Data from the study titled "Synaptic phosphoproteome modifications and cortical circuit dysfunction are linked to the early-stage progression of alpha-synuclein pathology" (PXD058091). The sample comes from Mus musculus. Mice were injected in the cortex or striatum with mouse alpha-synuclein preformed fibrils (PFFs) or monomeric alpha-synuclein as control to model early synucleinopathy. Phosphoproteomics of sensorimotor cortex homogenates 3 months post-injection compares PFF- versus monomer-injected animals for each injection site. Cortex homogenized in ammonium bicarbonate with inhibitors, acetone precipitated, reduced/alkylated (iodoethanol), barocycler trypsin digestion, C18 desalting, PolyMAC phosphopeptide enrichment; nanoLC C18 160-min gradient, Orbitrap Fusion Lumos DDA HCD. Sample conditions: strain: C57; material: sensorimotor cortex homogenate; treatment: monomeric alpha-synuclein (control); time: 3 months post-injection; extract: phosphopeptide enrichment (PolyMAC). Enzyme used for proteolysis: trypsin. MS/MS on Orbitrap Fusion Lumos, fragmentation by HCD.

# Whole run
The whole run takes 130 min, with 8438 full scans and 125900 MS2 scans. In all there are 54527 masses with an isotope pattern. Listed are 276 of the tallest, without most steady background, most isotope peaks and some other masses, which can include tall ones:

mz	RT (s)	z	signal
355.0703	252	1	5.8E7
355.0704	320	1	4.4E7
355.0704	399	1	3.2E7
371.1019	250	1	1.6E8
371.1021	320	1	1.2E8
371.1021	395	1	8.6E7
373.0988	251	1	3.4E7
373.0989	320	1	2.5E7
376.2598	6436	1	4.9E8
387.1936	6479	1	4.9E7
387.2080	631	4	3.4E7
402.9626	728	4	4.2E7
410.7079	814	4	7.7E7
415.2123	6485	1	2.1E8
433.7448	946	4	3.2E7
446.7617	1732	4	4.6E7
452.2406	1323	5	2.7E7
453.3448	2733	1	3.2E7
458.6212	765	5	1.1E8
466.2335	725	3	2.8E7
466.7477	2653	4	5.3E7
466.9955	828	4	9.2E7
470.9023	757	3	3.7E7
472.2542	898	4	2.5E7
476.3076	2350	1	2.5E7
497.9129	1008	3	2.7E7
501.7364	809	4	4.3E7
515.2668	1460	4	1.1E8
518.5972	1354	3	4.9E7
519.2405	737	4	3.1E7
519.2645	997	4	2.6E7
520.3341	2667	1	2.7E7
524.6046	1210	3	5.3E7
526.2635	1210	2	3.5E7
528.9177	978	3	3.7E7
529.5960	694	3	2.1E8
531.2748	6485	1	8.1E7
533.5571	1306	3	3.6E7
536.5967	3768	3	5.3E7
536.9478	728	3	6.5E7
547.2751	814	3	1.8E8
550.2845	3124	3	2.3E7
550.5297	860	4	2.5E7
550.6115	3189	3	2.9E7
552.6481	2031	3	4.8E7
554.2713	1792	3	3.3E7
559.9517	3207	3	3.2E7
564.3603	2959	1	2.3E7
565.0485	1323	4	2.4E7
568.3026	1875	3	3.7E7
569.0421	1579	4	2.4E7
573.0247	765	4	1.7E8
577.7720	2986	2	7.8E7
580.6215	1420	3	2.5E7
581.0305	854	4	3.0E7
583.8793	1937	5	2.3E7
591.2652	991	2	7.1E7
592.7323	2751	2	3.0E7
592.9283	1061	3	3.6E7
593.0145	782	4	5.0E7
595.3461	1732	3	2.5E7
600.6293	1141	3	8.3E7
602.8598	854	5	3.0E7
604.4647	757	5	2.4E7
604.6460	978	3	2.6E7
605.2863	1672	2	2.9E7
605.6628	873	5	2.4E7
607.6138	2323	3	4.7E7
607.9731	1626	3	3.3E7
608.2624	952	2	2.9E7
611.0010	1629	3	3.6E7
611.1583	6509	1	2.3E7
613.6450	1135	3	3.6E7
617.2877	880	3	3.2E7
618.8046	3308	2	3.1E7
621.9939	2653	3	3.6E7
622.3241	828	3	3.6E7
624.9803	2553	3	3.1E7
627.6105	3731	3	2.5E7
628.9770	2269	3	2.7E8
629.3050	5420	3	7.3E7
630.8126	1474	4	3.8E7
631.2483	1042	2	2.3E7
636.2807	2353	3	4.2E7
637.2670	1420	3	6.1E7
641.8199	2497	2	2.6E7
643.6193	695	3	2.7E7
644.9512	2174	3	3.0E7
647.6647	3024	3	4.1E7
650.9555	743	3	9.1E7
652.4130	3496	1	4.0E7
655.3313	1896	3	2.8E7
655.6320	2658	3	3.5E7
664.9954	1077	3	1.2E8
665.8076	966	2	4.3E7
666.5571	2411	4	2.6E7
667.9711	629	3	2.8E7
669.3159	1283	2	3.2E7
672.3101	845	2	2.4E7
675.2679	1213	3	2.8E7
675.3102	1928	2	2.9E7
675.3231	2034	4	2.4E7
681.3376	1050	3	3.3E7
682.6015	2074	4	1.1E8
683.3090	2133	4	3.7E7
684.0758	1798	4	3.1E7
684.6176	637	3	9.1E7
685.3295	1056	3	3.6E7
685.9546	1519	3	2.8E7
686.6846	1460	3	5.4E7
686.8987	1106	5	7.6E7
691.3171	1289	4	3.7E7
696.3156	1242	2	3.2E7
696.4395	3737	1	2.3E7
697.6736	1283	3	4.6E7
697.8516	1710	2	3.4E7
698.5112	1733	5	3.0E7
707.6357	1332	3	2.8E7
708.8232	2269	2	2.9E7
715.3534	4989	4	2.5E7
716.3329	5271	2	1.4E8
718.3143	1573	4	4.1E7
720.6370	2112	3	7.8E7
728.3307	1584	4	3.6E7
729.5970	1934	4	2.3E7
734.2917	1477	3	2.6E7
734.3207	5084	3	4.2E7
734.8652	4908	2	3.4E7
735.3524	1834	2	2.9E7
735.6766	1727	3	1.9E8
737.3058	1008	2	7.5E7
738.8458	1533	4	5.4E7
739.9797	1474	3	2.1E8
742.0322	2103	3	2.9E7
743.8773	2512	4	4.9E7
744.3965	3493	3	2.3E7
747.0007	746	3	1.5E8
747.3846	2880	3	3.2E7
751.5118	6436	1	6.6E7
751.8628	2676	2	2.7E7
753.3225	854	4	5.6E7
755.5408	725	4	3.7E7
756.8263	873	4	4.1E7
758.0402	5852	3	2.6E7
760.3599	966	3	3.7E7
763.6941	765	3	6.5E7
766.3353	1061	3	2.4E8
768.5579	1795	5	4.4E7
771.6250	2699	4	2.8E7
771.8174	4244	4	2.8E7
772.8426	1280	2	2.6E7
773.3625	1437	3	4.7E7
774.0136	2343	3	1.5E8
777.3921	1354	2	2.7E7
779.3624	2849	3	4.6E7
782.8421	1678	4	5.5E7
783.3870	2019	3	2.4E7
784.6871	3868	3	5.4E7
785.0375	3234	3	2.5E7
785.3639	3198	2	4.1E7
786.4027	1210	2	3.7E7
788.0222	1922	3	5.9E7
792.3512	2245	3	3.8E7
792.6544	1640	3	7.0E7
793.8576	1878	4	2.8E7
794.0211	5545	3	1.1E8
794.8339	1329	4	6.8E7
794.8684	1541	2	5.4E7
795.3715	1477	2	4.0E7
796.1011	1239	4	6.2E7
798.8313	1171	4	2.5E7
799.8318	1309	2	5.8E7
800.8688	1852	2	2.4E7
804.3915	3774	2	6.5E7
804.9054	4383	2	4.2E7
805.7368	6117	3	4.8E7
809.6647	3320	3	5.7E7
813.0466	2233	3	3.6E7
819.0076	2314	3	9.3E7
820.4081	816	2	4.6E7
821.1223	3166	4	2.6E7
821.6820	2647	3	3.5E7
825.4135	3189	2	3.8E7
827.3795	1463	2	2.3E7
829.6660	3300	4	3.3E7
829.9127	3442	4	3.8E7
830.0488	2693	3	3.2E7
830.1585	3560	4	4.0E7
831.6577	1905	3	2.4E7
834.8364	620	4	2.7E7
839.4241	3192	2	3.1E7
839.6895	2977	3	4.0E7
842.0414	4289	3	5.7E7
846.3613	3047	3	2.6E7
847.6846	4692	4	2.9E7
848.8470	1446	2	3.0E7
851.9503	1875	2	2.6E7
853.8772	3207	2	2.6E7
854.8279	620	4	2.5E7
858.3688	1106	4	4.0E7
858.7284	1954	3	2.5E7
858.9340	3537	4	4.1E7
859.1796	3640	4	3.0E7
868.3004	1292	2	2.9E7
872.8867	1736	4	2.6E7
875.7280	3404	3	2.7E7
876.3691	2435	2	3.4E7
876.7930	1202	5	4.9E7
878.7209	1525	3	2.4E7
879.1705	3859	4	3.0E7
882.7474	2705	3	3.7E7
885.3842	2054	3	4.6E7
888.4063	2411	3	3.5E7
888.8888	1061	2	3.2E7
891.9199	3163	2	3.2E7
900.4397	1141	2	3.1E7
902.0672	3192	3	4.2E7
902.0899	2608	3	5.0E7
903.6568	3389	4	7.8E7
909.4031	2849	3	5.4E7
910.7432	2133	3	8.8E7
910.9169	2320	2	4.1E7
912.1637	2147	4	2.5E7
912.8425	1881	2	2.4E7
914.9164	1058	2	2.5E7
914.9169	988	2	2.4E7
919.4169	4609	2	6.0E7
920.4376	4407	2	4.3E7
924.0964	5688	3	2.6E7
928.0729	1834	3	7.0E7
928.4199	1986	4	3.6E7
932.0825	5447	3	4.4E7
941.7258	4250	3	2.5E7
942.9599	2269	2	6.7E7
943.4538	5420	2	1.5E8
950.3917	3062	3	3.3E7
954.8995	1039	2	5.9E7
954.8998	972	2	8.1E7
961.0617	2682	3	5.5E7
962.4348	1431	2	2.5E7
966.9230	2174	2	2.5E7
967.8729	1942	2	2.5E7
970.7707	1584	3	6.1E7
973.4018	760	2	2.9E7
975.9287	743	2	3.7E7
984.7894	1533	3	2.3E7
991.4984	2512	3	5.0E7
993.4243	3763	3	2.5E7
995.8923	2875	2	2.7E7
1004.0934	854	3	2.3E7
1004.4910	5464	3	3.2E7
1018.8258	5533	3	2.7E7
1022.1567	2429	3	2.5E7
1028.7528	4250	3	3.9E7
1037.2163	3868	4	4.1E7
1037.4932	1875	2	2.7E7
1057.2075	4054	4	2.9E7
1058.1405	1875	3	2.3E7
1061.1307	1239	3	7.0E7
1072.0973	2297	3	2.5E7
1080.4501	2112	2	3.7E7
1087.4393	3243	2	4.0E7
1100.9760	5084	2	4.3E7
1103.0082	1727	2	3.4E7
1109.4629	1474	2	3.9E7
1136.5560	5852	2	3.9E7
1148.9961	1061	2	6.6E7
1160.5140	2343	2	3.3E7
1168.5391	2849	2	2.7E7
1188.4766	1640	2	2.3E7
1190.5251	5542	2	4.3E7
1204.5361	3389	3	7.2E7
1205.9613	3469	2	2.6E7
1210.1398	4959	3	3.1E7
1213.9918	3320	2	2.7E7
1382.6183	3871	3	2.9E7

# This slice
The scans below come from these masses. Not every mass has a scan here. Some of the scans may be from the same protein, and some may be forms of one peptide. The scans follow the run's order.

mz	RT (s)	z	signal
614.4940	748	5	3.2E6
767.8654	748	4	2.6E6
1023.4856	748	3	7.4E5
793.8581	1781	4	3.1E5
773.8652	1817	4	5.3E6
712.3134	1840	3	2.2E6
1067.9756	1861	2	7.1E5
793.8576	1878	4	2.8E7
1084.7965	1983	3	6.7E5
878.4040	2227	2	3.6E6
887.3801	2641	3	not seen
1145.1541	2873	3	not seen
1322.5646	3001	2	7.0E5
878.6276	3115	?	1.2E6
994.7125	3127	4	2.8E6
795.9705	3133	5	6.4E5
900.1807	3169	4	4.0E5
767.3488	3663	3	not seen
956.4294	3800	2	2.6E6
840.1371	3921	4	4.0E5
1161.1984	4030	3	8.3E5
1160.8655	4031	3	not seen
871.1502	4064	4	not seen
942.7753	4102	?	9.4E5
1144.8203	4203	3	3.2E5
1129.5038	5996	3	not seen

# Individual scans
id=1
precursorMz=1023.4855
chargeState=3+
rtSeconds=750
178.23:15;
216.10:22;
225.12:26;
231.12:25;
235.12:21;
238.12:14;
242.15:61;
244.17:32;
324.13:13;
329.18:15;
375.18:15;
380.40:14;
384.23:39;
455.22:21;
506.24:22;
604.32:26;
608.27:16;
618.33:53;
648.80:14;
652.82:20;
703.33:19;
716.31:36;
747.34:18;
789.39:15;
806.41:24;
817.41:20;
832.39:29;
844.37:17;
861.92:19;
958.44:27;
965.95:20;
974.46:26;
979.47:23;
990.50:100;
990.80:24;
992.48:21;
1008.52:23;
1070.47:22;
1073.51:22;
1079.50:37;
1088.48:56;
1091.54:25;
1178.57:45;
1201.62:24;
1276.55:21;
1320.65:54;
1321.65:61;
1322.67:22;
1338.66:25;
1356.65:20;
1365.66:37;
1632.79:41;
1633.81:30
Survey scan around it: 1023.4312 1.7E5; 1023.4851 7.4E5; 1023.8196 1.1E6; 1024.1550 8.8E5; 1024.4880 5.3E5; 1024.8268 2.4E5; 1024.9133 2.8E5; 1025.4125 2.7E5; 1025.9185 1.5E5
Leading candidate: LQSGETAKEEKHPASAQSTPSSTPHAS[+79.9663]PK
Assignment confidence: probable, 90%
Other candidates: none in contention
Source protein: Putative monooxygenase p33MONOX (P33monox, Q9DBN4)
What each peak is:
244.17 y2
716.31 y6
1088.48 y10
1276.55 y12
242.15 b2
329.18 b3
1073.51 b10
1201.62 b11
1338.66 b12
384.23 y4-H3PO4
618.33 y6-H3PO4
806.41 y8-H3PO4
990.50 y10-H3PO4
1070.47 y10-H2O
1091.54 y11-H3PO4
1178.57 y12-H3PO4
1632.79 y17-H3PO4
225.12 b2-NH3
1320.65 b12-H2O
1321.65 b12-NH3
216.10 int(QS)
235.12 int(HP)
455.22 int(PASAQ)

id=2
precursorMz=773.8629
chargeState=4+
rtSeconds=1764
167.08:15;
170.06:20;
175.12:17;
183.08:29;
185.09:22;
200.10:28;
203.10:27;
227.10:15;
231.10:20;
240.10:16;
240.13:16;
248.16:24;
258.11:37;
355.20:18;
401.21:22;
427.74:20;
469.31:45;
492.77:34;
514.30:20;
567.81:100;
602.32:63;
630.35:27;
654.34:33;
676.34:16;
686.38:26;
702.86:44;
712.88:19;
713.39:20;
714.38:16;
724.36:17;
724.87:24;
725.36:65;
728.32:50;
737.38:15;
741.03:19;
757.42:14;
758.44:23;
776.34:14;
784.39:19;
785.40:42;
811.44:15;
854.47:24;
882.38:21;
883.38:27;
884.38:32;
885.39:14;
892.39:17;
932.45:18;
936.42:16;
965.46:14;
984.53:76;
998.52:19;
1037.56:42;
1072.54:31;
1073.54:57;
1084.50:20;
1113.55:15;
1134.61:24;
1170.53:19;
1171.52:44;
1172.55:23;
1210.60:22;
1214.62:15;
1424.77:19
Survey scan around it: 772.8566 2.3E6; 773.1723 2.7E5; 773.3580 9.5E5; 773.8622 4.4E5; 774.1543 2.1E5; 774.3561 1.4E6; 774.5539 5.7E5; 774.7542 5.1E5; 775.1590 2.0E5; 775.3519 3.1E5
Leading candidate: AQPSDNAPEKGNKSPS[+79.9663]PPPDGSPAATPEIR
Assignment confidence: possible, 40%
Other candidates: AQPSDNAPEKGNKS[+79.9663]PSPPPDGSPAATPEIR, unlikely, 35%; AQPS[+79.9663]DNAPEKGNKSPSPPPDGSPAATPEIR, unlikely, 10%
The site of the modification is ambiguous.
Source protein: Myc box-dependent-interacting protein 1 (Bin1, O08539)
What each peak is, assuming the first:
175.12 y1
514.30 y4
686.38 y6
757.42 y7
854.47 y8
427.74 y8++
998.52 y10
1113.55 y11
1210.60 y12
654.34 y13++
702.86 y14++
200.10 b2
737.38 y15-H3PO4++
183.08 b2-NH3
892.39 b9-H2O
884.38 b17-H2O++
240.13 int(PAA)
355.20 int(PEK)

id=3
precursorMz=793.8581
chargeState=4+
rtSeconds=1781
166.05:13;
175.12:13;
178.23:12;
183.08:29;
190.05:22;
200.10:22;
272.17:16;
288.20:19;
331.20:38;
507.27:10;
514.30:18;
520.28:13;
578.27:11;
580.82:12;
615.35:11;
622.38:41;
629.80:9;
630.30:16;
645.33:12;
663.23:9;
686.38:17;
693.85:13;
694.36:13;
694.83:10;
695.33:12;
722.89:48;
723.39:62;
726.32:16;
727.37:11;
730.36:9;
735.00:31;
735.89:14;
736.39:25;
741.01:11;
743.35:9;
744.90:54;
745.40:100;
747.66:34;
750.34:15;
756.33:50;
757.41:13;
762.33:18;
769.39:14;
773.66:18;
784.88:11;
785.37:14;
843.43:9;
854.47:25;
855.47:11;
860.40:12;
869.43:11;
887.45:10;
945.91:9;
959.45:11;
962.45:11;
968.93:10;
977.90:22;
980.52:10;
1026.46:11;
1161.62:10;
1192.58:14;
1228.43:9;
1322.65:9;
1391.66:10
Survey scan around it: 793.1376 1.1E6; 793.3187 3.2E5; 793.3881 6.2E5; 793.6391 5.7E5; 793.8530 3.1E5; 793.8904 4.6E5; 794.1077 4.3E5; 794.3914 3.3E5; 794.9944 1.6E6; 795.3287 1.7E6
Leading candidate: AQPSDNAPEKGNKS[+79.9663]PSPPPDGS[+79.9663]PAATPEIR
Assignment confidence: possible, 40%
Other candidates: AQPSDNAPEKGNKSPS[+79.9663]PPPDGS[+79.9663]PAATPEIR, possible, 40%; AQPS[+79.9663]DNAPEKGNKSPSPPPDGS[+79.9663]PAATPEIR, unlikely, 10%
The site of the modification is ambiguous.
Source protein: Myc box-dependent-interacting protein 1 (Bin1, O08539)
What each peak is, assuming the first:
175.12 y1
288.20 y2
514.30 y4
615.35 y5
686.38 y6
757.41 y7
854.47 y8
200.10 b2
773.66 b22+++
980.52 y10-H3PO4
1192.58 y12-H3PO4
645.33 y13-H3PO4++
693.85 y14-H3PO4++
183.08 b2-NH3
694.36 y14-H3PO4++ isotope

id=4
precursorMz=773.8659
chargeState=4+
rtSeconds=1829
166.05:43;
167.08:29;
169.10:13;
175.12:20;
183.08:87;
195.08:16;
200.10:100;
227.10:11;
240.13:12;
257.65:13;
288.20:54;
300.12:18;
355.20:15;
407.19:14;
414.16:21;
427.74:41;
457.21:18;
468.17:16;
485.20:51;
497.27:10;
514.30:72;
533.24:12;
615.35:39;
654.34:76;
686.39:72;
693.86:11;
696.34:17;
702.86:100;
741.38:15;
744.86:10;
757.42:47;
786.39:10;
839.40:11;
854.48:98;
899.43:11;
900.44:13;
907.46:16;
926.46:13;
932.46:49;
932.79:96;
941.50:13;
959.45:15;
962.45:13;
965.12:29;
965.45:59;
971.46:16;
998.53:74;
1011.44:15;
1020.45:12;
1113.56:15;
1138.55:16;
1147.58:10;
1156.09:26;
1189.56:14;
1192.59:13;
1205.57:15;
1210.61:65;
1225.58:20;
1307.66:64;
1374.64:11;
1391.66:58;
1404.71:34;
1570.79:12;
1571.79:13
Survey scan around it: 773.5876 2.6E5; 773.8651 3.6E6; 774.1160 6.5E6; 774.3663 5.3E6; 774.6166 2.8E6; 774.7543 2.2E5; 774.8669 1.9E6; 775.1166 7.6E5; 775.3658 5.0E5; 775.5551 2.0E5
Leading candidate: AQPSDNAPEKGNKS[+79.9663]PSPPPDGSPAATPEIR
Assignment confidence: possible, 50%
Other candidates: AQPSDNAPEKGNKSPS[+79.9663]PPPDGSPAATPEIR, possible, 45%
The site of the modification is ambiguous.
Source protein: Myc box-dependent-interacting protein 1 (Bin1, O08539)
What each peak is, assuming the first:
175.12 y1
288.20 y2
514.30 y4
257.65 y4++
615.35 y5
686.39 y6
757.42 y7
854.48 y8
427.74 y8++
941.50 y9
998.53 y10
1113.56 y11
1210.61 y12
1307.66 y13
654.34 y13++
1404.71 y14
702.86 y14++
965.12 y28+++
200.10 b2
497.27 y4-NH3
1192.59 y12-H2O
693.86 y14-H2O++
1570.79 y16-H2O
1571.79 y16-NH3
786.39 y16-NH3++
1156.09 y23-H3PO4++
183.08 b2-NH3
169.10 int(AP)
227.10 int(PE)
240.13 int(PAA)
300.12 int(PSD)
355.20 int(PEK)
407.19 int(PPPD)
414.16 int(PSDN)
485.20 int(PSDNA)
965.45 y28+++ isotope

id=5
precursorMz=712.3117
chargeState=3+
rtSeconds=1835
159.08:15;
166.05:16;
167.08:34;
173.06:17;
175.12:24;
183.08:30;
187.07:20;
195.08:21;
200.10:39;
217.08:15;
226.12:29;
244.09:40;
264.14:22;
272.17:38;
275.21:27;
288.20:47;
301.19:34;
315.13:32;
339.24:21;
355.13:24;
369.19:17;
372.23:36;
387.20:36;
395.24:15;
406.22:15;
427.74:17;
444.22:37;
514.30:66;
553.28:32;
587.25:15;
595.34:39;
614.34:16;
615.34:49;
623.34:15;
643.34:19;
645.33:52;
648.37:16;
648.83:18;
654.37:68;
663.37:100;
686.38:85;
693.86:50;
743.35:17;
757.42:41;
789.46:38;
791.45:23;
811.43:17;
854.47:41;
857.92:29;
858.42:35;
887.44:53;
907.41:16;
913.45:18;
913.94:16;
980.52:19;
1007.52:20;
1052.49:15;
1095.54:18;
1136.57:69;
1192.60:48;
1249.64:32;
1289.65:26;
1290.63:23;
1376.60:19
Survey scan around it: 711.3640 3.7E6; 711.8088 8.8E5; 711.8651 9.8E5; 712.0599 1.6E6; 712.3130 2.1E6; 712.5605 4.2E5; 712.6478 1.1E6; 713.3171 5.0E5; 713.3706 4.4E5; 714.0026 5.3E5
Leading candidate: GNKSPS[+79.9663]PPPDGS[+79.9663]PAATPEIR
Assignment confidence: likely, 65%
Other candidates: GNKS[+79.9663]PSPPPDGS[+79.9663]PAATPEIR, unlikely, 35%
The site of the modification is ambiguous.
Source protein: Myc box-dependent-interacting protein 1 (Bin1, O08539)
What each peak is, assuming the first:
175.12 y1
288.20 y2
514.30 y4
615.34 y5
686.38 y6
757.42 y7
854.47 y8
427.74 y8++
387.20 b4
980.52 y10-H3PO4
1095.54 y11-H3PO4
1192.60 y12-H3PO4
1289.65 y13-H3PO4
645.33 y13-H3PO4++
693.86 y14-H3PO4++
369.19 b4-H2O
553.28 b6-H3PO4
272.17 a3

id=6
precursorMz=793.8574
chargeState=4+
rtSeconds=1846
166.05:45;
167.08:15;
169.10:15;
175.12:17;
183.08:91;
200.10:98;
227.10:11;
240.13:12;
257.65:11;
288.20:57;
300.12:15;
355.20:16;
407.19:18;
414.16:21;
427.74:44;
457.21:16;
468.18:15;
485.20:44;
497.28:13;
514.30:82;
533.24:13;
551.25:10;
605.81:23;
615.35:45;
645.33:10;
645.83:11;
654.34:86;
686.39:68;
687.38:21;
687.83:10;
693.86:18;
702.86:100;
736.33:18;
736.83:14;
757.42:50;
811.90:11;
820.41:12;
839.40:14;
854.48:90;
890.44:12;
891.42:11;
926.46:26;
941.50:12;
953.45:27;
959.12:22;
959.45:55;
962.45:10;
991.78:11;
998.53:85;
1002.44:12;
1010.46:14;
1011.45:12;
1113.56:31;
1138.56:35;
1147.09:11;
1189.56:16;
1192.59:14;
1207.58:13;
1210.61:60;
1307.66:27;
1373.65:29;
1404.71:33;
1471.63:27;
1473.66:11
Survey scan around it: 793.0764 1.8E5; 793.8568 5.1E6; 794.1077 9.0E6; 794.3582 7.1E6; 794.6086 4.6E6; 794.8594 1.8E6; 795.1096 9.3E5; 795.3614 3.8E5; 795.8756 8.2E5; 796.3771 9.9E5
Leading candidate: AQPSDNAPEKGNKS[+79.9663]PS[+79.9663]PPPDGSPAATPEIR
Assignment confidence: likely, 65%
Other candidates: AQPS[+79.9663]DNAPEKGNKS[+79.9663]PSPPPDGSPAATPEIR, unlikely, 15%; AQPS[+79.9663]DNAPEKGNKSPS[+79.9663]PPPDGSPAATPEIR, unlikely, 10%
The site of the modification is ambiguous.
Source protein: Myc box-dependent-interacting protein 1 (Bin1, O08539)
What each peak is, assuming the first:
175.12 y1
288.20 y2
514.30 y4
257.65 y4++
615.35 y5
686.39 y6
757.42 y7
854.48 y8
427.74 y8++
941.50 y9
998.53 y10
1113.56 y11
1210.61 y12
605.81 y12++
1307.66 y13
654.34 y13++
1404.71 y14
702.86 y14++
991.78 y28+++
200.10 b2
497.28 y4-NH3
1192.59 y12-H2O
645.33 y13-H2O++
693.86 y14-H2O++
183.08 b2-NH3
169.10 int(AP)
227.10 int(PE)
240.13 int(PAA)
300.12 int(PSD)
355.20 int(PEK)
407.19 int(PPPD)
414.16 int(PSDN)
485.20 int(PSDNA)
551.25 int(PPPDGS)
645.83 y13-H2O++ isotope

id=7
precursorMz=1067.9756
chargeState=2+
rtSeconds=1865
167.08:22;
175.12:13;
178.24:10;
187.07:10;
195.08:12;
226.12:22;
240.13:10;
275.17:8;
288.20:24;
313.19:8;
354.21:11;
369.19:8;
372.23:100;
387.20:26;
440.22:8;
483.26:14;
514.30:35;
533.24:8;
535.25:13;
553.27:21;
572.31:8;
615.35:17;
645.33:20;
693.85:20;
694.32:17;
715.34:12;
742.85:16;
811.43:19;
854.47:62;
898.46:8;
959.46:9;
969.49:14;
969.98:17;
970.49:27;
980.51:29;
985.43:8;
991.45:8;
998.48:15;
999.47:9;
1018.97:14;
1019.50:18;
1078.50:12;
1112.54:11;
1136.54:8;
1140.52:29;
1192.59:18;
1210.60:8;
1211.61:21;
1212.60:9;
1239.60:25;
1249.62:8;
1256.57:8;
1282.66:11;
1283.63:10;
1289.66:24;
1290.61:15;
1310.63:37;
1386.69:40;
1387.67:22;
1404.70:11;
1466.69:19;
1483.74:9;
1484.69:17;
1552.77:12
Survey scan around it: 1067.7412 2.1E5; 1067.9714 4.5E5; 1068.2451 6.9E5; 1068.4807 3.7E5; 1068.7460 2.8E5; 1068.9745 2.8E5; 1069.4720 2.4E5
Leading candidate: GNKSPS[+79.9663]PPPDGS[+79.9663]PAATPEIR
Assignment confidence: likely, 80%
Other candidates: GNKS[+79.9663]PSPPPDGS[+79.9663]PAATPEIR, unlikely, 10%
The site of the modification is ambiguous.
Source protein: Myc box-dependent-interacting protein 1 (Bin1, O08539)
What each peak is, assuming the first:
175.12 y1
288.20 y2
514.30 y4
615.35 y5
854.47 y8
1078.50 y10
694.32 y13++
1484.69 y14
742.85 y14++
387.20 b4
980.51 y10-H3PO4
1192.59 y12-H3PO4
1289.66 y13-H3PO4
645.33 y13-H3PO4++
1386.69 y14-H3PO4
1466.69 y14-H2O
693.85 y14-H3PO4++
369.19 b4-H2O
553.27 b6-H3PO4
959.46 b10-H3PO4
1018.97 parent-H3PO4++
240.13 int(PAA)
313.19 int(KSP)

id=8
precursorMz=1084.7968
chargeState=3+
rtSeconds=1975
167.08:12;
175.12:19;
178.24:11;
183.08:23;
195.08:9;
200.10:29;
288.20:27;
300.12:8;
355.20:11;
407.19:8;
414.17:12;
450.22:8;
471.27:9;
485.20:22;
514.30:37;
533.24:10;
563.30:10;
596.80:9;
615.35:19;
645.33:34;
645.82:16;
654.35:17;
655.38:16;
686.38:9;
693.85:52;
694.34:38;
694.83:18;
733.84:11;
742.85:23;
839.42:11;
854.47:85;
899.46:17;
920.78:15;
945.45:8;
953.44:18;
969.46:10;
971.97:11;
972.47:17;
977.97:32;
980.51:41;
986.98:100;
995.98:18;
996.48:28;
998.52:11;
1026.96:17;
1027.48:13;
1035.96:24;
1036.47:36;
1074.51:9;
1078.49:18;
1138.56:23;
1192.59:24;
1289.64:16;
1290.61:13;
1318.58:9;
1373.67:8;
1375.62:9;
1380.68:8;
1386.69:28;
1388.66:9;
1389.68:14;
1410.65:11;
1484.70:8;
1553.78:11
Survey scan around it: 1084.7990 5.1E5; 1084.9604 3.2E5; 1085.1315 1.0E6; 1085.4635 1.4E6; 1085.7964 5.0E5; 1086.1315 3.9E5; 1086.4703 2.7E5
Leading candidate: AQPSDNAPEKGNKS[+79.9663]PS[+79.9663]PPPDGS[+79.9663]PAATPEIR
Assignment confidence: possible, 50%
Other candidates: AQPS[+79.9663]DNAPEKGNKS[+79.9663]PSPPPDGS[+79.9663]PAATPEIR, unlikely, 10%; AQPS[+79.9663]DNAPEKGNKSPS[+79.9663]PPPDGS[+79.9663]PAATPEIR, unlikely, 5%
The site of the modification is ambiguous.
Source protein: Myc box-dependent-interacting protein 1 (Bin1, O08539), if the peptide is right
What each peak is, assuming the first:
175.12 y1
288.20 y2
514.30 y4
615.35 y5
686.38 y6
854.47 y8
1078.49 y10
742.85 y14++
200.10 b2
980.51 y10-H3PO4
1192.59 y12-H3PO4
596.80 y12-H3PO4++
1289.64 y13-H3PO4
645.33 y13-H3PO4++
1386.69 y14-H3PO4
693.85 y14-H3PO4++
733.84 y14-H2O++
183.08 b2-NH3
300.12 int(PSD)
355.20 int(PEK)
407.19 int(PPPD)
485.20 int(PSDNA)
654.35 int(PEKGNK)

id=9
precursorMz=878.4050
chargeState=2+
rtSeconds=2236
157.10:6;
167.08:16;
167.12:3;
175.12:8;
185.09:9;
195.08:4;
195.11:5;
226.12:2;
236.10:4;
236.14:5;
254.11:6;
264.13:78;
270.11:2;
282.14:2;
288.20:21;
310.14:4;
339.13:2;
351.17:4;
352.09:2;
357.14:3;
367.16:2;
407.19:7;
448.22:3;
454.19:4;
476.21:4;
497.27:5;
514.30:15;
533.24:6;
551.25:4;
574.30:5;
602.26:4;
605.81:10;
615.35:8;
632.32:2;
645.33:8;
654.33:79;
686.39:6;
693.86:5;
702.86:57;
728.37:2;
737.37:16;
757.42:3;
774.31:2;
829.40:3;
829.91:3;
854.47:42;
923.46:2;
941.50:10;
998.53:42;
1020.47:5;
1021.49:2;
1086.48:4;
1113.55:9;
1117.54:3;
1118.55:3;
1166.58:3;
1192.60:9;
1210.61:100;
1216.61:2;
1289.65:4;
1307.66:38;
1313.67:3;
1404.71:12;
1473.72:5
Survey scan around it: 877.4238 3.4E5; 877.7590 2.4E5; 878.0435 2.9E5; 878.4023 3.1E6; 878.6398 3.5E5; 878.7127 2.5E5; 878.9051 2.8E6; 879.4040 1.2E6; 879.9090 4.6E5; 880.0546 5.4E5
Leading candidate: SPS[+79.9663]PPPDGSPAATPEIR
Assignment confidence: confident, 98%
Other candidates: none in contention
Source protein: Myc box-dependent-interacting protein 1 (Bin1, O08539)
What each peak is:
175.12 y1
288.20 y2
514.30 y4
615.35 y5
686.39 y6
757.42 y7
854.47 y8
941.50 y9
998.53 y10
1113.55 y11
1210.61 y12
605.81 y12++
1307.66 y13
654.33 y13++
1404.71 y14
702.86 y14++
185.09 b2
352.09 b3
497.27 y4-NH3
1192.60 y12-H2O
1289.65 y13-H2O
645.33 y13-H2O++
693.86 y14-H2O++
737.37 y15-H3PO4++
167.08 b2-H2O
254.11 b3-H3PO4
351.17 b4-H3PO4
448.22 b5-H3PO4
157.10 a2
167.12 int(PP-CO)
195.11 int(PP)
270.11 int(PDG)
310.14 int(PPD)
357.14 int(PDGS)
367.16 int(PPDG)
407.19 int(PPPD)
454.19 int(PPDGS)
551.25 int(PPPDGS)

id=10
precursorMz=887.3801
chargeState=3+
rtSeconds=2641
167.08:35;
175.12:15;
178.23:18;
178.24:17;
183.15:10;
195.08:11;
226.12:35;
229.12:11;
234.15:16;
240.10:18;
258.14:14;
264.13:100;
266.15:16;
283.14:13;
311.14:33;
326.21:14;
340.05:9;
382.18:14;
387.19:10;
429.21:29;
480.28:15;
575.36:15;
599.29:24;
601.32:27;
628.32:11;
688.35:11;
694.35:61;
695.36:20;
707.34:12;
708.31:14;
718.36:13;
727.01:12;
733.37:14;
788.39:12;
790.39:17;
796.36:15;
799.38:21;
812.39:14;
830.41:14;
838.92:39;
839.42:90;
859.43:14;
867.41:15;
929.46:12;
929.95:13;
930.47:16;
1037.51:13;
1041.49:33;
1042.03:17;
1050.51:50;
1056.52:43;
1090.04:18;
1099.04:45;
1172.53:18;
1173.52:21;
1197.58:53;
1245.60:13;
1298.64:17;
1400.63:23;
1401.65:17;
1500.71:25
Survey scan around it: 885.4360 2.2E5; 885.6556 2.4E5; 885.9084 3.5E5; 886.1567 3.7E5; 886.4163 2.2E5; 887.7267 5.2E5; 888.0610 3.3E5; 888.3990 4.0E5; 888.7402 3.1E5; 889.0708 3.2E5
Leading candidate: [-17.0265]-QQAAYYAQTS[+79.9663]PQGM[+15.9949]PQHPPAPQGQ
Assignment confidence: possible, 55%
Other candidates: [-17.0265]-QQAAYY[+79.9663]AQTSPQGM[+15.9949]PQHPPAPQGQ, unlikely, 15%; [-17.0265]-QQAAY[+79.9663]YAQTSPQGM[+15.9949]PQHPPAPQGQ, unlikely, 15%; [-17.0265]-QQAAYYAQT[+79.9663]SPQGM[+15.9949]PQHPPAPQGQ, unlikely, 5%
The site of the modification is ambiguous.
Source protein: Far upstream element-binding protein 1 (Fubp1, A0A0G2JGW9)
What each peak is, assuming the first:
429.21 y4
694.35 y7
1056.52 y10
240.10 b2
311.14 b3
382.18 b4
708.31 b6
283.14 a3

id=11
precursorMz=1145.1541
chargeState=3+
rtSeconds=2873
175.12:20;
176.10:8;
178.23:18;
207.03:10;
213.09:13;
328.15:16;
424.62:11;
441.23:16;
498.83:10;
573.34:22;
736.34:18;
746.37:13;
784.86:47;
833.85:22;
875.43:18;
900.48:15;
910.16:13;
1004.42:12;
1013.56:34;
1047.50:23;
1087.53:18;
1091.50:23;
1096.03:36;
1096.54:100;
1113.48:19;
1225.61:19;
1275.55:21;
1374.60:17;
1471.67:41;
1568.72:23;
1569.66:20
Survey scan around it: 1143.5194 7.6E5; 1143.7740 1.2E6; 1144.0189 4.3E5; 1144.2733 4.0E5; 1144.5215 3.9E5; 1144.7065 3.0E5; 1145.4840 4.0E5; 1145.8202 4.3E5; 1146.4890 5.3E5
Leading candidate: KNTTKPETIPDMEDS[+79.9663]PPVS[+79.9663]DSEEQQESVR
Assignment confidence: likely, 80%
Other candidates: KNTTKPETIPDMEDS[+79.9663]PPVSDS[+79.9663]EEQQESVR, unlikely, 5%
The site of the modification is ambiguous.
Source protein: Death-inducer obliterator 1 (Dido1, Q8C9B9)
What each peak is, assuming the first:
175.12 y1
746.37 y6
875.43 y7
1091.50 y9
1569.66 y13
833.85 y14++
573.34 b5
900.48 b8
1013.56 b9
1275.55 y11-H3PO4
1374.60 y12-H3PO4
1471.67 y13-H3PO4
736.34 y13-H3PO4++
1568.72 y14-H3PO4
784.86 y14-H3PO4++
213.09 int(PD)
441.23 int(PETI)

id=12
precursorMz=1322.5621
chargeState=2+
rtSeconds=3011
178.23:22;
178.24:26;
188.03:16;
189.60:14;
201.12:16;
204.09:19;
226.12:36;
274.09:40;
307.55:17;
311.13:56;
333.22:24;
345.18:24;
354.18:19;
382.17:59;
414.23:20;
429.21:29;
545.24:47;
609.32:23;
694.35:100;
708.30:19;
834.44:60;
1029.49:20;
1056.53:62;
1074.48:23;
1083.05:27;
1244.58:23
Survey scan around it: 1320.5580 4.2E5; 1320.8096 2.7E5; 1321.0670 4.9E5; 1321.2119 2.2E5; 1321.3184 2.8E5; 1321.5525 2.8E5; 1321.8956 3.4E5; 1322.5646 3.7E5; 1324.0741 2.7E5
Leading candidate: [-17.0265]-QQAAYYAQTS[+79.9663]PQGMPQHPPAPQGQ
Assignment confidence: likely, 75%
Other candidates: [-17.0265]-QQAAYYAQT[+79.9663]SPQGMPQHPPAPQGQ, unlikely, 10%
The site of the modification is ambiguous.
Source protein: Far upstream element-binding protein 1 (Fubp1, A0A0G2JGW9)
What each peak is, assuming the first:
429.21 y4
694.35 y7
1056.53 y10
1244.58 y12
311.13 b3
382.17 b4
545.24 b5
708.30 b6
354.18 a4
226.12 int(PQ)

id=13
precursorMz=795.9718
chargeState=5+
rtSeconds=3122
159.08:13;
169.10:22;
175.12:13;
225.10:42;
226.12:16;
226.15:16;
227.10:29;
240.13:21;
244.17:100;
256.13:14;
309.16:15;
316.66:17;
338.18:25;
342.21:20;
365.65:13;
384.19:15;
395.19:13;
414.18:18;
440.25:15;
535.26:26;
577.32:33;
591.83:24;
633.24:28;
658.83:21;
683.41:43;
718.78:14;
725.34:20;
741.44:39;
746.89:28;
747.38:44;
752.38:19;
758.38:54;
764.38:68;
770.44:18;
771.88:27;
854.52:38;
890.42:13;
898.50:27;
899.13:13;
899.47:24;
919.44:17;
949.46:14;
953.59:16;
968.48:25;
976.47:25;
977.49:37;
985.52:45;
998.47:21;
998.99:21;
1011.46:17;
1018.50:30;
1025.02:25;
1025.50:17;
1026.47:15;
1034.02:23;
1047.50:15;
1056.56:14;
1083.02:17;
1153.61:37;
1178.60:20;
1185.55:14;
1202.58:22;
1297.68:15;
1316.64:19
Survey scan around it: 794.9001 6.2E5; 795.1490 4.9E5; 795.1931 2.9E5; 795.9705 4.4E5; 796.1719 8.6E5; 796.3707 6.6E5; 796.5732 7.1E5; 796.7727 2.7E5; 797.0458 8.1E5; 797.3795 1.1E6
Leading candidate: GNKS[+79.9663]PS[+79.9663]PPPDGSPAATPEIRVNHEPEPASGASPGATIPK as its M+1 isotope
Assignment confidence: possible, 40%
Other candidates: GNKS[+79.9663]PSPPPDGS[+79.9663]PAATPEIRVNHEPEPASGASPGATIPK as its M+1 isotope, unlikely, 15%; GNKSPS[+79.9663]PPPDGS[+79.9663]PAATPEIRVNHEPEPASGASPGATIPK as its M+1 isotope, unlikely, 15%; GNKS[+79.9663]PSPPPDGSPAAT[+79.9663]PEIRVNHEPEPASGASPGATIPK as its M+1 isotope, unlikely, 10%
The site of the modification is ambiguous.
Source protein: Myc box-dependent-interacting protein 1 (Bin1, O08539), if the peptide is right
What each peak is, assuming the first:
244.17 y2
683.41 y7
342.21 y7++
770.44 y8
898.50 y10
985.52 y11
1056.56 y12
1153.61 y13
577.32 y13++
226.15 y2-H2O
633.24 b6-H3PO4
365.65 b7-H3PO4++
414.18 b8-H3PO4++
226.12 int(PGA)
240.13 int(PAA)
256.13 int(SPA)
384.19 int(PASGA)
395.19 int(PEPA)
440.25 int(PGATI)

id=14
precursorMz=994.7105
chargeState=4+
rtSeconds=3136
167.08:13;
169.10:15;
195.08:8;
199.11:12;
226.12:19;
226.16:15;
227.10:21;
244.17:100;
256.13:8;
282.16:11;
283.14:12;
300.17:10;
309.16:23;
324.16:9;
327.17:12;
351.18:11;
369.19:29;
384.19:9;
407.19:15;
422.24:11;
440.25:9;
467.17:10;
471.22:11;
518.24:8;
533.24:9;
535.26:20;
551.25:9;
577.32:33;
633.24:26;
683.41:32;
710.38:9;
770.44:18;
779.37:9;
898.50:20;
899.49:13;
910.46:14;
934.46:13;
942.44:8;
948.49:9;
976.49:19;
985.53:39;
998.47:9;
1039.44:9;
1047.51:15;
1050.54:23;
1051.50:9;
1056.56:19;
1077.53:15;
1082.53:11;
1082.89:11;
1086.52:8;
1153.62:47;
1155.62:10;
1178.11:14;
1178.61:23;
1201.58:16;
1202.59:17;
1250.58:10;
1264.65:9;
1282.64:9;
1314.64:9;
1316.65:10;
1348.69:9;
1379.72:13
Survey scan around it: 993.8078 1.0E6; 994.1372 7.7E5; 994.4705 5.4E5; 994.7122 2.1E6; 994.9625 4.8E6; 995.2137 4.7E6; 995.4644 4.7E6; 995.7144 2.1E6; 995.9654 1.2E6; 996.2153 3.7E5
Leading candidate: GNKS[+79.9663]PSPPPDGSPAAT[+79.9663]PEIRVN[+0.9840]HEPEPASGASPGATIPK
Assignment confidence: possible, 55%
Other candidates: GNKS[+79.9663]PS[+79.9663]PPPDGSPAATPEIRVNHEPEPASGASPGATIPK as its M+1 isotope, unlikely, 30%
Source protein: Myc box-dependent-interacting protein 1 (Bin1, O08539)
What each peak is, assuming the first:
244.17 y2
683.41 y7
770.44 y8
898.50 y10
985.53 y11
1056.56 y12
1153.62 y13
577.32 y13++
1379.72 y15
710.38 y21+++
1178.11 y23++
300.17 b3
467.17 b4
226.16 y2-H2O
1264.65 y14-H2O
282.16 b3-H2O
283.14 b3-NH3
369.19 b4-H3PO4
633.24 b6-H2O
1039.44 b10-H2O
169.10 int(PA)
199.11 int(PE-CO)
226.12 int(PGA)
227.10 int(PE)
256.13 int(SPA)
324.16 int(PEP)
327.17 int(SPAA)
384.19 int(PASGA)
407.19 int(PPPD)
440.25 int(PGATI)
471.22 int(PASGAS)
551.25 int(PPPDGS)
1178.61 y23++ isotope

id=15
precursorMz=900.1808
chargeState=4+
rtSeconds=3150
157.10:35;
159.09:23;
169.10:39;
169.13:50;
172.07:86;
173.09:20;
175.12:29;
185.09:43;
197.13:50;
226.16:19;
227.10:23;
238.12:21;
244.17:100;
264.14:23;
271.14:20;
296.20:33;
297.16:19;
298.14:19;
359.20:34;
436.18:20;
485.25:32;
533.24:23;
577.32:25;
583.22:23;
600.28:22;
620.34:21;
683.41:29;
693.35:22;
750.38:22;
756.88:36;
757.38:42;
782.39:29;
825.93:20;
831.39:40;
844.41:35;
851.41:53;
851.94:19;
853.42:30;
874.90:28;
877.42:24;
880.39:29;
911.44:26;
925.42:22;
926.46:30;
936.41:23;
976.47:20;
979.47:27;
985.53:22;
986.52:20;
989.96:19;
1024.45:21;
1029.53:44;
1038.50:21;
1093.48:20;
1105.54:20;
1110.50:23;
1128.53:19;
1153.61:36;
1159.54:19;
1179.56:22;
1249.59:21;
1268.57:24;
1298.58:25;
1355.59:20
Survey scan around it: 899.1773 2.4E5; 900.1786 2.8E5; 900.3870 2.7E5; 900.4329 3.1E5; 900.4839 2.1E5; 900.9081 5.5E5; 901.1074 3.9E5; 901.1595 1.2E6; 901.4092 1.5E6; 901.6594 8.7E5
Leading candidate: SPSPPPDGSPAAT[+79.9663]PEIRVN[+0.9840]HEPEPASGASPGATIPK as its M+1 isotope
Assignment confidence: unlikely, 25%
Other candidates: SPSPPPDGS[+79.9663]PAATPEIRVNHEPEPASGASPGATIPK as its M+2 isotope, unlikely, 20%; SPSPPPDGSPAAT[+79.9663]PEIRVNHEPEPASGASPGATIPK as its M+2 isotope, unlikely, 10%; SPS[+79.9663]PPPDGSPAATPEIRVNHEPEPASGASPGATIPK as its M+2 isotope, unlikely, 5%
Source protein: Myc box-dependent-interacting protein 1 (Bin1, O08539), if the peptide is right
What each peak is, assuming the first:
244.17 y2
683.41 y7
985.53 y11
1153.61 y13
577.32 y13++
185.09 b2
226.16 y2-H2O
157.10 a2

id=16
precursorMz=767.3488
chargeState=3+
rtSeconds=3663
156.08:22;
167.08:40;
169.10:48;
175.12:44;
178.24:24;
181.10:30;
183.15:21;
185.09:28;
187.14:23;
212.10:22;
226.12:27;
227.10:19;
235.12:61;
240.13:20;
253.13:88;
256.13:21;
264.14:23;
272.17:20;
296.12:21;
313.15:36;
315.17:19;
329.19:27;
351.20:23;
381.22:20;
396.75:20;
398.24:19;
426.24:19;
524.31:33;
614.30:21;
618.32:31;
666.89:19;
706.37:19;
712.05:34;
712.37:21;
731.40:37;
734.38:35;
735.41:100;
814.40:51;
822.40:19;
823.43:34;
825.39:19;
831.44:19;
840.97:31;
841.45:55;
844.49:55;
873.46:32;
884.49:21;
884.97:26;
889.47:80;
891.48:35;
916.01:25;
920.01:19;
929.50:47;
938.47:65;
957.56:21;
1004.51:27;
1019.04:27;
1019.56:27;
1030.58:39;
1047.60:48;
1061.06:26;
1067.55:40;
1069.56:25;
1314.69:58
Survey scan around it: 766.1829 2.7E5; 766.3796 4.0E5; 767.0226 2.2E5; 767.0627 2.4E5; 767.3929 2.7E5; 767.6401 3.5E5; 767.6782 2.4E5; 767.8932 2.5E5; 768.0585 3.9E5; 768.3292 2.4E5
Leading candidate: EPAPRTFGMS[+79.9663]GHHGPSFPGPR as its M+1 isotope
Assignment confidence: unlikely, 25%
Other candidates: EPAPRTFGMSGHHGPS[+79.9663]FPGPR as its M+1 isotope, unlikely, 15%; EPAPRT[+79.9663]FGMSGHHGPSFPGPR as its M+1 isotope, unlikely, 10%
The site of the modification is ambiguous.
Source protein: Death-inducer obliterator 1 (Dido1, Q8C9B9), if the peptide is right
What each peak is, assuming the first:
175.12 y1
272.17 y2
329.19 y3
426.24 y4
227.10 b2

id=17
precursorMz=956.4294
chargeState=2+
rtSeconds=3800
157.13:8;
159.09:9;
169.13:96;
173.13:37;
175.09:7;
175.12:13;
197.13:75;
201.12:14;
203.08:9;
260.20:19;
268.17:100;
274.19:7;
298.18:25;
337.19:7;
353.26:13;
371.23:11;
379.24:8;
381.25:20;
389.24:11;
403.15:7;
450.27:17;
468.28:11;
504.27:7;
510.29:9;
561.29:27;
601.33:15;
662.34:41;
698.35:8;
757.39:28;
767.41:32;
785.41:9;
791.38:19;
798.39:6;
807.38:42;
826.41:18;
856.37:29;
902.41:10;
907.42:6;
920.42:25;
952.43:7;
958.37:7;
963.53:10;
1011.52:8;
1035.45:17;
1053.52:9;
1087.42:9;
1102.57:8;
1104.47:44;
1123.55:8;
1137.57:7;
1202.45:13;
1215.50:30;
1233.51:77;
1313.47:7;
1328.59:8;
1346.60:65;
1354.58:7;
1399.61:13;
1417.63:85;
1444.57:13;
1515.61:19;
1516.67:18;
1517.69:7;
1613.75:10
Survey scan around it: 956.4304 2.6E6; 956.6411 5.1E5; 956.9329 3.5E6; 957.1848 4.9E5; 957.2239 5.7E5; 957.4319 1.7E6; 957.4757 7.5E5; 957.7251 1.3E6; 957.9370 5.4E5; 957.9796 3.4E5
Leading candidate: SLPVALES[+79.9663]DEETGDELK
Assignment confidence: confident, 99%
Other candidates: none in contention
Source protein: Junctophilin-3 (Jph3, Q9ET77)
What each peak is:
260.20 y2
389.24 y3
504.27 y4
561.29 y5
662.34 y6
791.38 y7
920.42 y8
1035.45 y9
1202.45 y10
1444.57 y12
1515.61 y13
856.37 y15++
201.12 b2
298.18 b3
468.28 b5
371.23 y3-H2O
902.41 y8-H2O
1104.47 y10-H3PO4
1233.51 y11-H3PO4
1313.47 y11-H2O
1346.60 y12-H3PO4
1417.63 y13-H3PO4
1613.75 y15-H3PO4
807.38 y15-H3PO4++
379.24 b4-H2O
450.27 b5-H2O
173.13 a2
169.13 int(PV-CO)
197.13 int(PV)
268.17 int(PVA)
381.25 int(LPVA)
403.15 int(ETGD)
510.29 int(PVALE)

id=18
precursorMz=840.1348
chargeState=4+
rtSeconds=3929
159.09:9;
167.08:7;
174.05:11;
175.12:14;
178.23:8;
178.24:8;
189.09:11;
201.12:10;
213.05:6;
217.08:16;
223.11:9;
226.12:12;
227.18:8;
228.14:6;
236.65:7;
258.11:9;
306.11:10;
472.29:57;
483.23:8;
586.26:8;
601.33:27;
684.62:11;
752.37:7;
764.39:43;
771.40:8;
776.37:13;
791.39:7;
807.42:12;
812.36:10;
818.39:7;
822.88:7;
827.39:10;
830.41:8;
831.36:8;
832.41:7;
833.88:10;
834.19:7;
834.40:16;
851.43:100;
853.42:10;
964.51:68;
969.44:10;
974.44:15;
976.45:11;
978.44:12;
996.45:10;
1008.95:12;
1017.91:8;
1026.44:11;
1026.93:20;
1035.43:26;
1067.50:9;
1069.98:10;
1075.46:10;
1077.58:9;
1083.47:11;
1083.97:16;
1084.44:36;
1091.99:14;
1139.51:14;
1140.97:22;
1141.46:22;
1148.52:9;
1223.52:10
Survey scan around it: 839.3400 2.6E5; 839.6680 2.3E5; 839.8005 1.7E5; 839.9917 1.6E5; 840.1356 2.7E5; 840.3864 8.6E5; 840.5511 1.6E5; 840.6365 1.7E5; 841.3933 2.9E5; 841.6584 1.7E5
Leading candidate: NKEQS[+79.9663]EQETSDPERGQEDLILSYEPVTR
Assignment confidence: possible, 60%
Other candidates: NKEQSEQETS[+79.9663]DPERGQEDLILSYEPVTR, unlikely, 20%; NKEQSEQET[+79.9663]SDPERGQEDLILSYEPVTR, unlikely, 10%
The site of the modification is ambiguous.
Source protein: Discs large MAGUK scaffold protein 2 (Dlg2, E9Q2L2)
What each peak is, assuming the first:
175.12 y1
472.29 y4
236.65 y4++
601.33 y5
764.39 y6
851.43 y7
964.51 y8
1077.58 y9
1026.93 b17++
1084.44 b18++
1140.97 b19++
228.14 y4-NH3++
834.40 y7-NH3
226.12 b2-NH3
483.23 b4-NH3
1017.91 b17-H2O++
1035.43 b18-H3PO4++
1091.99 b19-H3PO4++
1148.52 b20-H3PO4++
189.09 int(TS)
201.12 int(LS)
227.18 int(LI)
258.11 int(EQ)

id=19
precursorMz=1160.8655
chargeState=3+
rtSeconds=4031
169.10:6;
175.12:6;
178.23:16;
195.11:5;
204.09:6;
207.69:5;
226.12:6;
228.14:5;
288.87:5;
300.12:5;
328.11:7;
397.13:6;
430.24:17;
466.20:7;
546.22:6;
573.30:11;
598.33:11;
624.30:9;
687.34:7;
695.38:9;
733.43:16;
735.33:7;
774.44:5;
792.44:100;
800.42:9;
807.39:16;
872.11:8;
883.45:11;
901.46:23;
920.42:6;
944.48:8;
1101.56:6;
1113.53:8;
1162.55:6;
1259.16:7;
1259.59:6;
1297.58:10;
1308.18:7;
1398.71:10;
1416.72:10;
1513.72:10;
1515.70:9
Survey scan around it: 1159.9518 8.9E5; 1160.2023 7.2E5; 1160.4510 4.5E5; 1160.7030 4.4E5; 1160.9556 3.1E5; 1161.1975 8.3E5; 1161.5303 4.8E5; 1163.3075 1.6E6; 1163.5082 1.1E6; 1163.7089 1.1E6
Leading candidate: KGTTPSDLTPDDS[+79.9663]PLQSFPAS[+79.9663]PTSTPPPAPASR
Assignment confidence: unlikely, 25%
Other candidates: KGTTPSDLTPDDS[+79.9663]PLQSFPASPTST[+79.9663]PPPAPASR, unlikely, 25%; KGTTPSDLTPDDS[+79.9663]PLQSFPASPTS[+79.9663]TPPPAPASR, unlikely, 10%; KGTTPSDLTPDDS[+79.9663]PLQSFPASPT[+79.9663]STPPPAPASR, unlikely, 5%
The site of the modification is ambiguous.
Source protein: Junctophilin-3 (Jph3, Q9ET77), if the peptide is right
What each peak is, assuming the first:
175.12 y1
430.24 y4
598.33 y6
695.38 y7
792.44 y8
1513.72 y15
687.34 b7
800.42 b8
901.46 b9
1113.53 b11
774.44 y8-H2O
169.10 b2-NH3
883.45 b9-H2O
1297.58 b13-H3PO4
195.11 int(PP)
328.11 int(PDD)

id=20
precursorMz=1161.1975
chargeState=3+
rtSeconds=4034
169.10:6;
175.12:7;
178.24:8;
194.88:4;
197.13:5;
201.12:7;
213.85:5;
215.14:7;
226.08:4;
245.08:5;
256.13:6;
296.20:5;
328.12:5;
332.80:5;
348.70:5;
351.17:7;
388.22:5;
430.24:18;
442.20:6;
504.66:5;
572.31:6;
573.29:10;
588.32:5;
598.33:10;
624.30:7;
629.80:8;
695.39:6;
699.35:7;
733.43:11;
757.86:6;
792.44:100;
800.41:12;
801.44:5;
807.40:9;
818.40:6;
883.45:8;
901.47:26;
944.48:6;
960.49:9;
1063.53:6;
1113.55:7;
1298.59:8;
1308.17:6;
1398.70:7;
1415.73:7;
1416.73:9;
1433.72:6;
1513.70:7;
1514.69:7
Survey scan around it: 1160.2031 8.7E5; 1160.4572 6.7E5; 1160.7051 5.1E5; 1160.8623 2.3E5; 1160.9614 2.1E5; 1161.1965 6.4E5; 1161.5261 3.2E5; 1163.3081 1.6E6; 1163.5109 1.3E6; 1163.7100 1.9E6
Leading candidate: KGTTPSDLTPDDS[+79.9663]PLQSFPASPTST[+79.9663]PPPAPASR as its M+1 isotope
Assignment confidence: unlikely, 35%
Other candidates: KGTTPSDLTPDDS[+79.9663]PLQSFPASPTS[+79.9663]TPPPAPASR as its M+1 isotope, unlikely, 20%; KGTTPSDLTPDDS[+79.9663]PLQSFPASPT[+79.9663]STPPPAPASR as its M+1 isotope, unlikely, 15%; KGTTPSDLTPDDS[+79.9663]PLQSFPAS[+79.9663]PTSTPPPAPASR as its M+1 isotope, unlikely, 10%
The site of the modification is ambiguous.
Source protein: Junctophilin-3 (Jph3, Q9ET77), if the peptide is right
What each peak is, assuming the first:
175.12 y1
430.24 y4
598.33 y6
695.39 y7
792.44 y8
629.80 y12++
1513.70 y15
388.22 b4
572.31 b6
800.41 b8
901.47 b9
1113.55 b11
1063.53 y11-H3PO4
1415.73 y15-H3PO4
169.10 b2-NH3
883.45 b9-H2O
818.40 b16-H3PO4++
197.13 int(LT-H2O)
215.14 int(LT)
256.13 int(PAS)
328.12 int(PDD)
1416.73 y15-H3PO4 isotope
1514.69 y15 isotope

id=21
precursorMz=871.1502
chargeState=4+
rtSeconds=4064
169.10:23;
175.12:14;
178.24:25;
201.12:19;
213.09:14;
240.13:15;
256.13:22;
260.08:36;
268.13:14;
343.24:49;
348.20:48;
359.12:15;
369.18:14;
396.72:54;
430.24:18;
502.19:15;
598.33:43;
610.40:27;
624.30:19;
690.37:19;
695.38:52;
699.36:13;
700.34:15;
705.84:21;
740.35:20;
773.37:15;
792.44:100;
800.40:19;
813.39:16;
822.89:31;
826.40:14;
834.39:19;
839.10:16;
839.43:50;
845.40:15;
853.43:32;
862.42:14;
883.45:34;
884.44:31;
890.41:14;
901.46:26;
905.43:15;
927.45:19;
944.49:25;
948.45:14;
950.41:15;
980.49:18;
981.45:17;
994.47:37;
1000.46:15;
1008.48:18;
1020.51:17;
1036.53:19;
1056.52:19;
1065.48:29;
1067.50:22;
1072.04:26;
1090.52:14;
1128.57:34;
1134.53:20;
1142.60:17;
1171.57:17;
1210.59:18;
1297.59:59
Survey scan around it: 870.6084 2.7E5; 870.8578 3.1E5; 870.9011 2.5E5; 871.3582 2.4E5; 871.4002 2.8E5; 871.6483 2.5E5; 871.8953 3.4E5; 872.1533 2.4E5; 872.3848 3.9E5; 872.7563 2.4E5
Leading candidate: KGTTPSDLTPDDS[+79.9663]PLQSFPAS[+79.9663]PTSTPPPAPASR as its M+1 isotope
Assignment confidence: unlikely, 15%
Other candidates: KGTTPSDLTPDDS[+79.9663]PLQS[+79.9663]FPASPTSTPPPAPASR as its M+1 isotope, unlikely, 10%; KGTTPSDLTPDDS[+79.9663]PLQSFPASPTST[+79.9663]PPPAPASR as its M+1 isotope, unlikely, 5%; KGTTPSDLTPDDS[+79.9663]PLQSFPASPT[+79.9663]STPPPAPASR as its M+1 isotope, unlikely, 5%
The site of the modification is ambiguous.
Source protein: Junctophilin-3 (Jph3, Q9ET77), if the peptide is right
What each peak is, assuming the first:
175.12 y1
430.24 y4
598.33 y6
695.38 y7
348.20 y7++
792.44 y8
396.72 y8++
901.46 b9
169.10 b2-NH3
883.45 b9-H2O
884.44 b9-NH3
980.49 b10-H2O
1297.59 b13-H3PO4
240.13 int(APA)
256.13 int(PAS)

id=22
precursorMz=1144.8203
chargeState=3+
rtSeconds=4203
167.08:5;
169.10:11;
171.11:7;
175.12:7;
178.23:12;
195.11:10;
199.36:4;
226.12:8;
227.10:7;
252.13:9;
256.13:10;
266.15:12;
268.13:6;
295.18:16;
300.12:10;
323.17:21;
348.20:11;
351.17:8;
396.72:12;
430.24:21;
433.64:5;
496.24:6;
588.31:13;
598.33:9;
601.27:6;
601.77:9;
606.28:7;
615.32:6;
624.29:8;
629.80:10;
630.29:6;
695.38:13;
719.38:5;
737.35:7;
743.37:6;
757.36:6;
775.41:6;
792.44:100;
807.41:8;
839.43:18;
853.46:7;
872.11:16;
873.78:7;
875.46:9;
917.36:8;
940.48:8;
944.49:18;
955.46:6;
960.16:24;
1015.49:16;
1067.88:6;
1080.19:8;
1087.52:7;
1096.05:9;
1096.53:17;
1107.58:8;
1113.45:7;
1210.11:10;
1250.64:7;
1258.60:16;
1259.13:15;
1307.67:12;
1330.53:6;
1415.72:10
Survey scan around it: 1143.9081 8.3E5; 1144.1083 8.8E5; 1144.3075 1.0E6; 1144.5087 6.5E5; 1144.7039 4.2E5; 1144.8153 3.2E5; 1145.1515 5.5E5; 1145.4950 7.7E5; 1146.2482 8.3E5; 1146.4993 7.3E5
Leading candidate: GTTPSDLTPDDS[+79.9663]PLQS[+79.9663]FPASPTST[+79.9663]PPPAPASR
Assignment confidence: unlikely, 30%
Other candidates: GTTPSDLT[+79.9663]PDDS[+79.9663]PLQSFPASPT[+79.9663]STPPPAPASR, unlikely, 15%; GTT[+79.9663]PSDLTPDDS[+79.9663]PLQSFPASPT[+79.9663]STPPPAPASR, unlikely, 10%; GTTPSDLTPDDS[+79.9663]PLQS[+79.9663]FPASPTS[+79.9663]TPPPAPASR, unlikely, 5%
The site of the modification is ambiguous.
Source protein: Junctophilin-3 (Jph3, Q9ET77), if the peptide is right
What each peak is, assuming the first:
175.12 y1
430.24 y4
598.33 y6
695.38 y7
348.20 y7++
792.44 y8
396.72 y8++
629.80 y12++
757.36 y15++
1330.53 y24++
775.41 y8-NH3
1415.72 y15-H3PO4
256.13 int(PAS)
266.15 int(PPA)
300.12 int(PSD)

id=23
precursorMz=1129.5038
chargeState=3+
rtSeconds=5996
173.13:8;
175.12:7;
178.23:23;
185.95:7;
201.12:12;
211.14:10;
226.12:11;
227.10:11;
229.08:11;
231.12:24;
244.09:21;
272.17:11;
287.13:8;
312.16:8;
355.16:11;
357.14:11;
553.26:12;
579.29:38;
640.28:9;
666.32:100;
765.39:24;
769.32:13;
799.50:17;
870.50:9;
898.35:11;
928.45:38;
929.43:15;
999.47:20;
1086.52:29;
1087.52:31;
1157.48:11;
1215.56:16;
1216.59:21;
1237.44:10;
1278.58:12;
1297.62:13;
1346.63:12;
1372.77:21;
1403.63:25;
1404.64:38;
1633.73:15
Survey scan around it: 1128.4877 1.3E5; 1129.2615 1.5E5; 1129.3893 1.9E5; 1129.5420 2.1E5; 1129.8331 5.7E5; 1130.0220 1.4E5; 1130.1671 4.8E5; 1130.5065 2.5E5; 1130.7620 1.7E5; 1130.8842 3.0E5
Leading candidate: AMT[+79.9663]PEQEETASLLSSVTQGMESAYVSPSGYR
Assignment confidence: probable, 85%
Other candidates: none in contention
Source protein: Rab GTPase-binding effector protein 1 (Rabep1, O35551)
What each peak is:
175.12 y1
579.29 y5
666.32 y6
765.39 y7
928.45 y8
1086.52 y10
1215.56 y11
1403.63 y13
640.28 b6-H3PO4
769.32 b7-H3PO4
1157.48 b11-H3PO4
1237.44 b11-H2O
173.13 int(SL-CO)
201.12 int(SL)
227.10 int(PE)
287.13 int(TQG)
355.16 int(PEQ)
1087.52 y10 isotope
1404.64 y13 isotope

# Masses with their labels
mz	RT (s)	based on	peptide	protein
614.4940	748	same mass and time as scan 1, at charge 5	LQSGETAKEEKHPASAQSTPSSTPHAS[+79.9663]PK	P33monox
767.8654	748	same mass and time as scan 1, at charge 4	LQSGETAKEEKHPASAQSTPSSTPHAS[+79.9663]PK	P33monox
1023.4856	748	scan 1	LQSGETAKEEKHPASAQSTPSSTPHAS[+79.9663]PK	P33monox
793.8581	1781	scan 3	AQPSDNAPEKGNKS[+79.9663]PSPPPDGS[+79.9663]PAATPEIR (site uncertain)	Bin1
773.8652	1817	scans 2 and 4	AQPSDNAPEKGNKS[+79.9663]PSPPPDGSPAATPEIR (site uncertain)	Bin1
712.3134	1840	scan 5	GNKSPS[+79.9663]PPPDGS[+79.9663]PAATPEIR (site uncertain)	Bin1
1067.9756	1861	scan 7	GNKSPS[+79.9663]PPPDGS[+79.9663]PAATPEIR (site uncertain)	Bin1
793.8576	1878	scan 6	AQPSDNAPEKGNKS[+79.9663]PS[+79.9663]PPPDGSPAATPEIR (site uncertain)	Bin1
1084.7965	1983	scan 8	AQPSDNAPEKGNKS[+79.9663]PS[+79.9663]PPPDGS[+79.9663]PAATPEIR (only a guess)	Bin1, if the peptide is right
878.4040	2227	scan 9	SPS[+79.9663]PPPDGSPAATPEIR	Bin1
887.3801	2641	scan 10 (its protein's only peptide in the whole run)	[-17.0265]-QQAAYYAQTS[+79.9663]PQGM[+15.9949]PQHPPAPQGQ (site uncertain)	Fubp1 (rests on one peptide)
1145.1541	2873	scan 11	KNTTKPETIPDMEDS[+79.9663]PPVS[+79.9663]DSEEQQESVR (site uncertain)	Dido1
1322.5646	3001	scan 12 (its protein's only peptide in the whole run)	[-17.0265]-QQAAYYAQTS[+79.9663]PQGMPQHPPAPQGQ (site uncertain)	Fubp1 (rests on one peptide)
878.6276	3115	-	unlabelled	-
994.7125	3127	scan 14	GNKS[+79.9663]PSPPPDGSPAAT[+79.9663]PEIRVN[+0.9840]HEPEPASGASPGATIPK (modification uncertain)	Bin1
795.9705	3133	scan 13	GNKS[+79.9663]PS[+79.9663]PPPDGSPAATPEIRVNHEPEPASGASPGATIPK as its M+1 isotope (only a guess)	Bin1, if the peptide is right
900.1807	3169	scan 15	SPSPPPDGSPAAT[+79.9663]PEIRVN[+0.9840]HEPEPASGASPGATIPK as its M+1 isotope (only a guess)	Bin1, if the peptide is right
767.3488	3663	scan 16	EPAPRTFGMS[+79.9663]GHHGPSFPGPR as its M+1 isotope (only a guess)	Dido1, if the peptide is right
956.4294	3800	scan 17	SLPVALES[+79.9663]DEETGDELK	Jph3
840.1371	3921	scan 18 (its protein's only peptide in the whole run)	NKEQS[+79.9663]EQETSDPERGQEDLILSYEPVTR (site uncertain)	Dlg2 (rests on one peptide)
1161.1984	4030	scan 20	KGTTPSDLTPDDS[+79.9663]PLQSFPASPTST[+79.9663]PPPAPASR as its M+1 isotope (only a guess)	Jph3, if the peptide is right
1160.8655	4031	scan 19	KGTTPSDLTPDDS[+79.9663]PLQSFPAS[+79.9663]PTSTPPPAPASR (only a guess)	Jph3, if the peptide is right
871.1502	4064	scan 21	KGTTPSDLTPDDS[+79.9663]PLQSFPAS[+79.9663]PTSTPPPAPASR as its M+1 isotope (only a guess)	Jph3, if the peptide is right
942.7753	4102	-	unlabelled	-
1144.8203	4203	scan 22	GTTPSDLTPDDS[+79.9663]PLQS[+79.9663]FPASPTST[+79.9663]PPPAPASR (only a guess)	Jph3, if the peptide is right
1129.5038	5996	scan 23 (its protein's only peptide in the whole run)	AMT[+79.9663]PEQEETASLLSSVTQGMESAYVSPSGYR	Rabep1 (rests on one peptide)

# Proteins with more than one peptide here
- Scans 2, 3, 4, 5, 6, 7, 9 and 14: 4 peptides of Myc box-dependent-interacting protein 1 (Bin1, O08539). These scans cover residues 283-331 of its 588 residues. Scans 8, 13 and 15 may belong here too.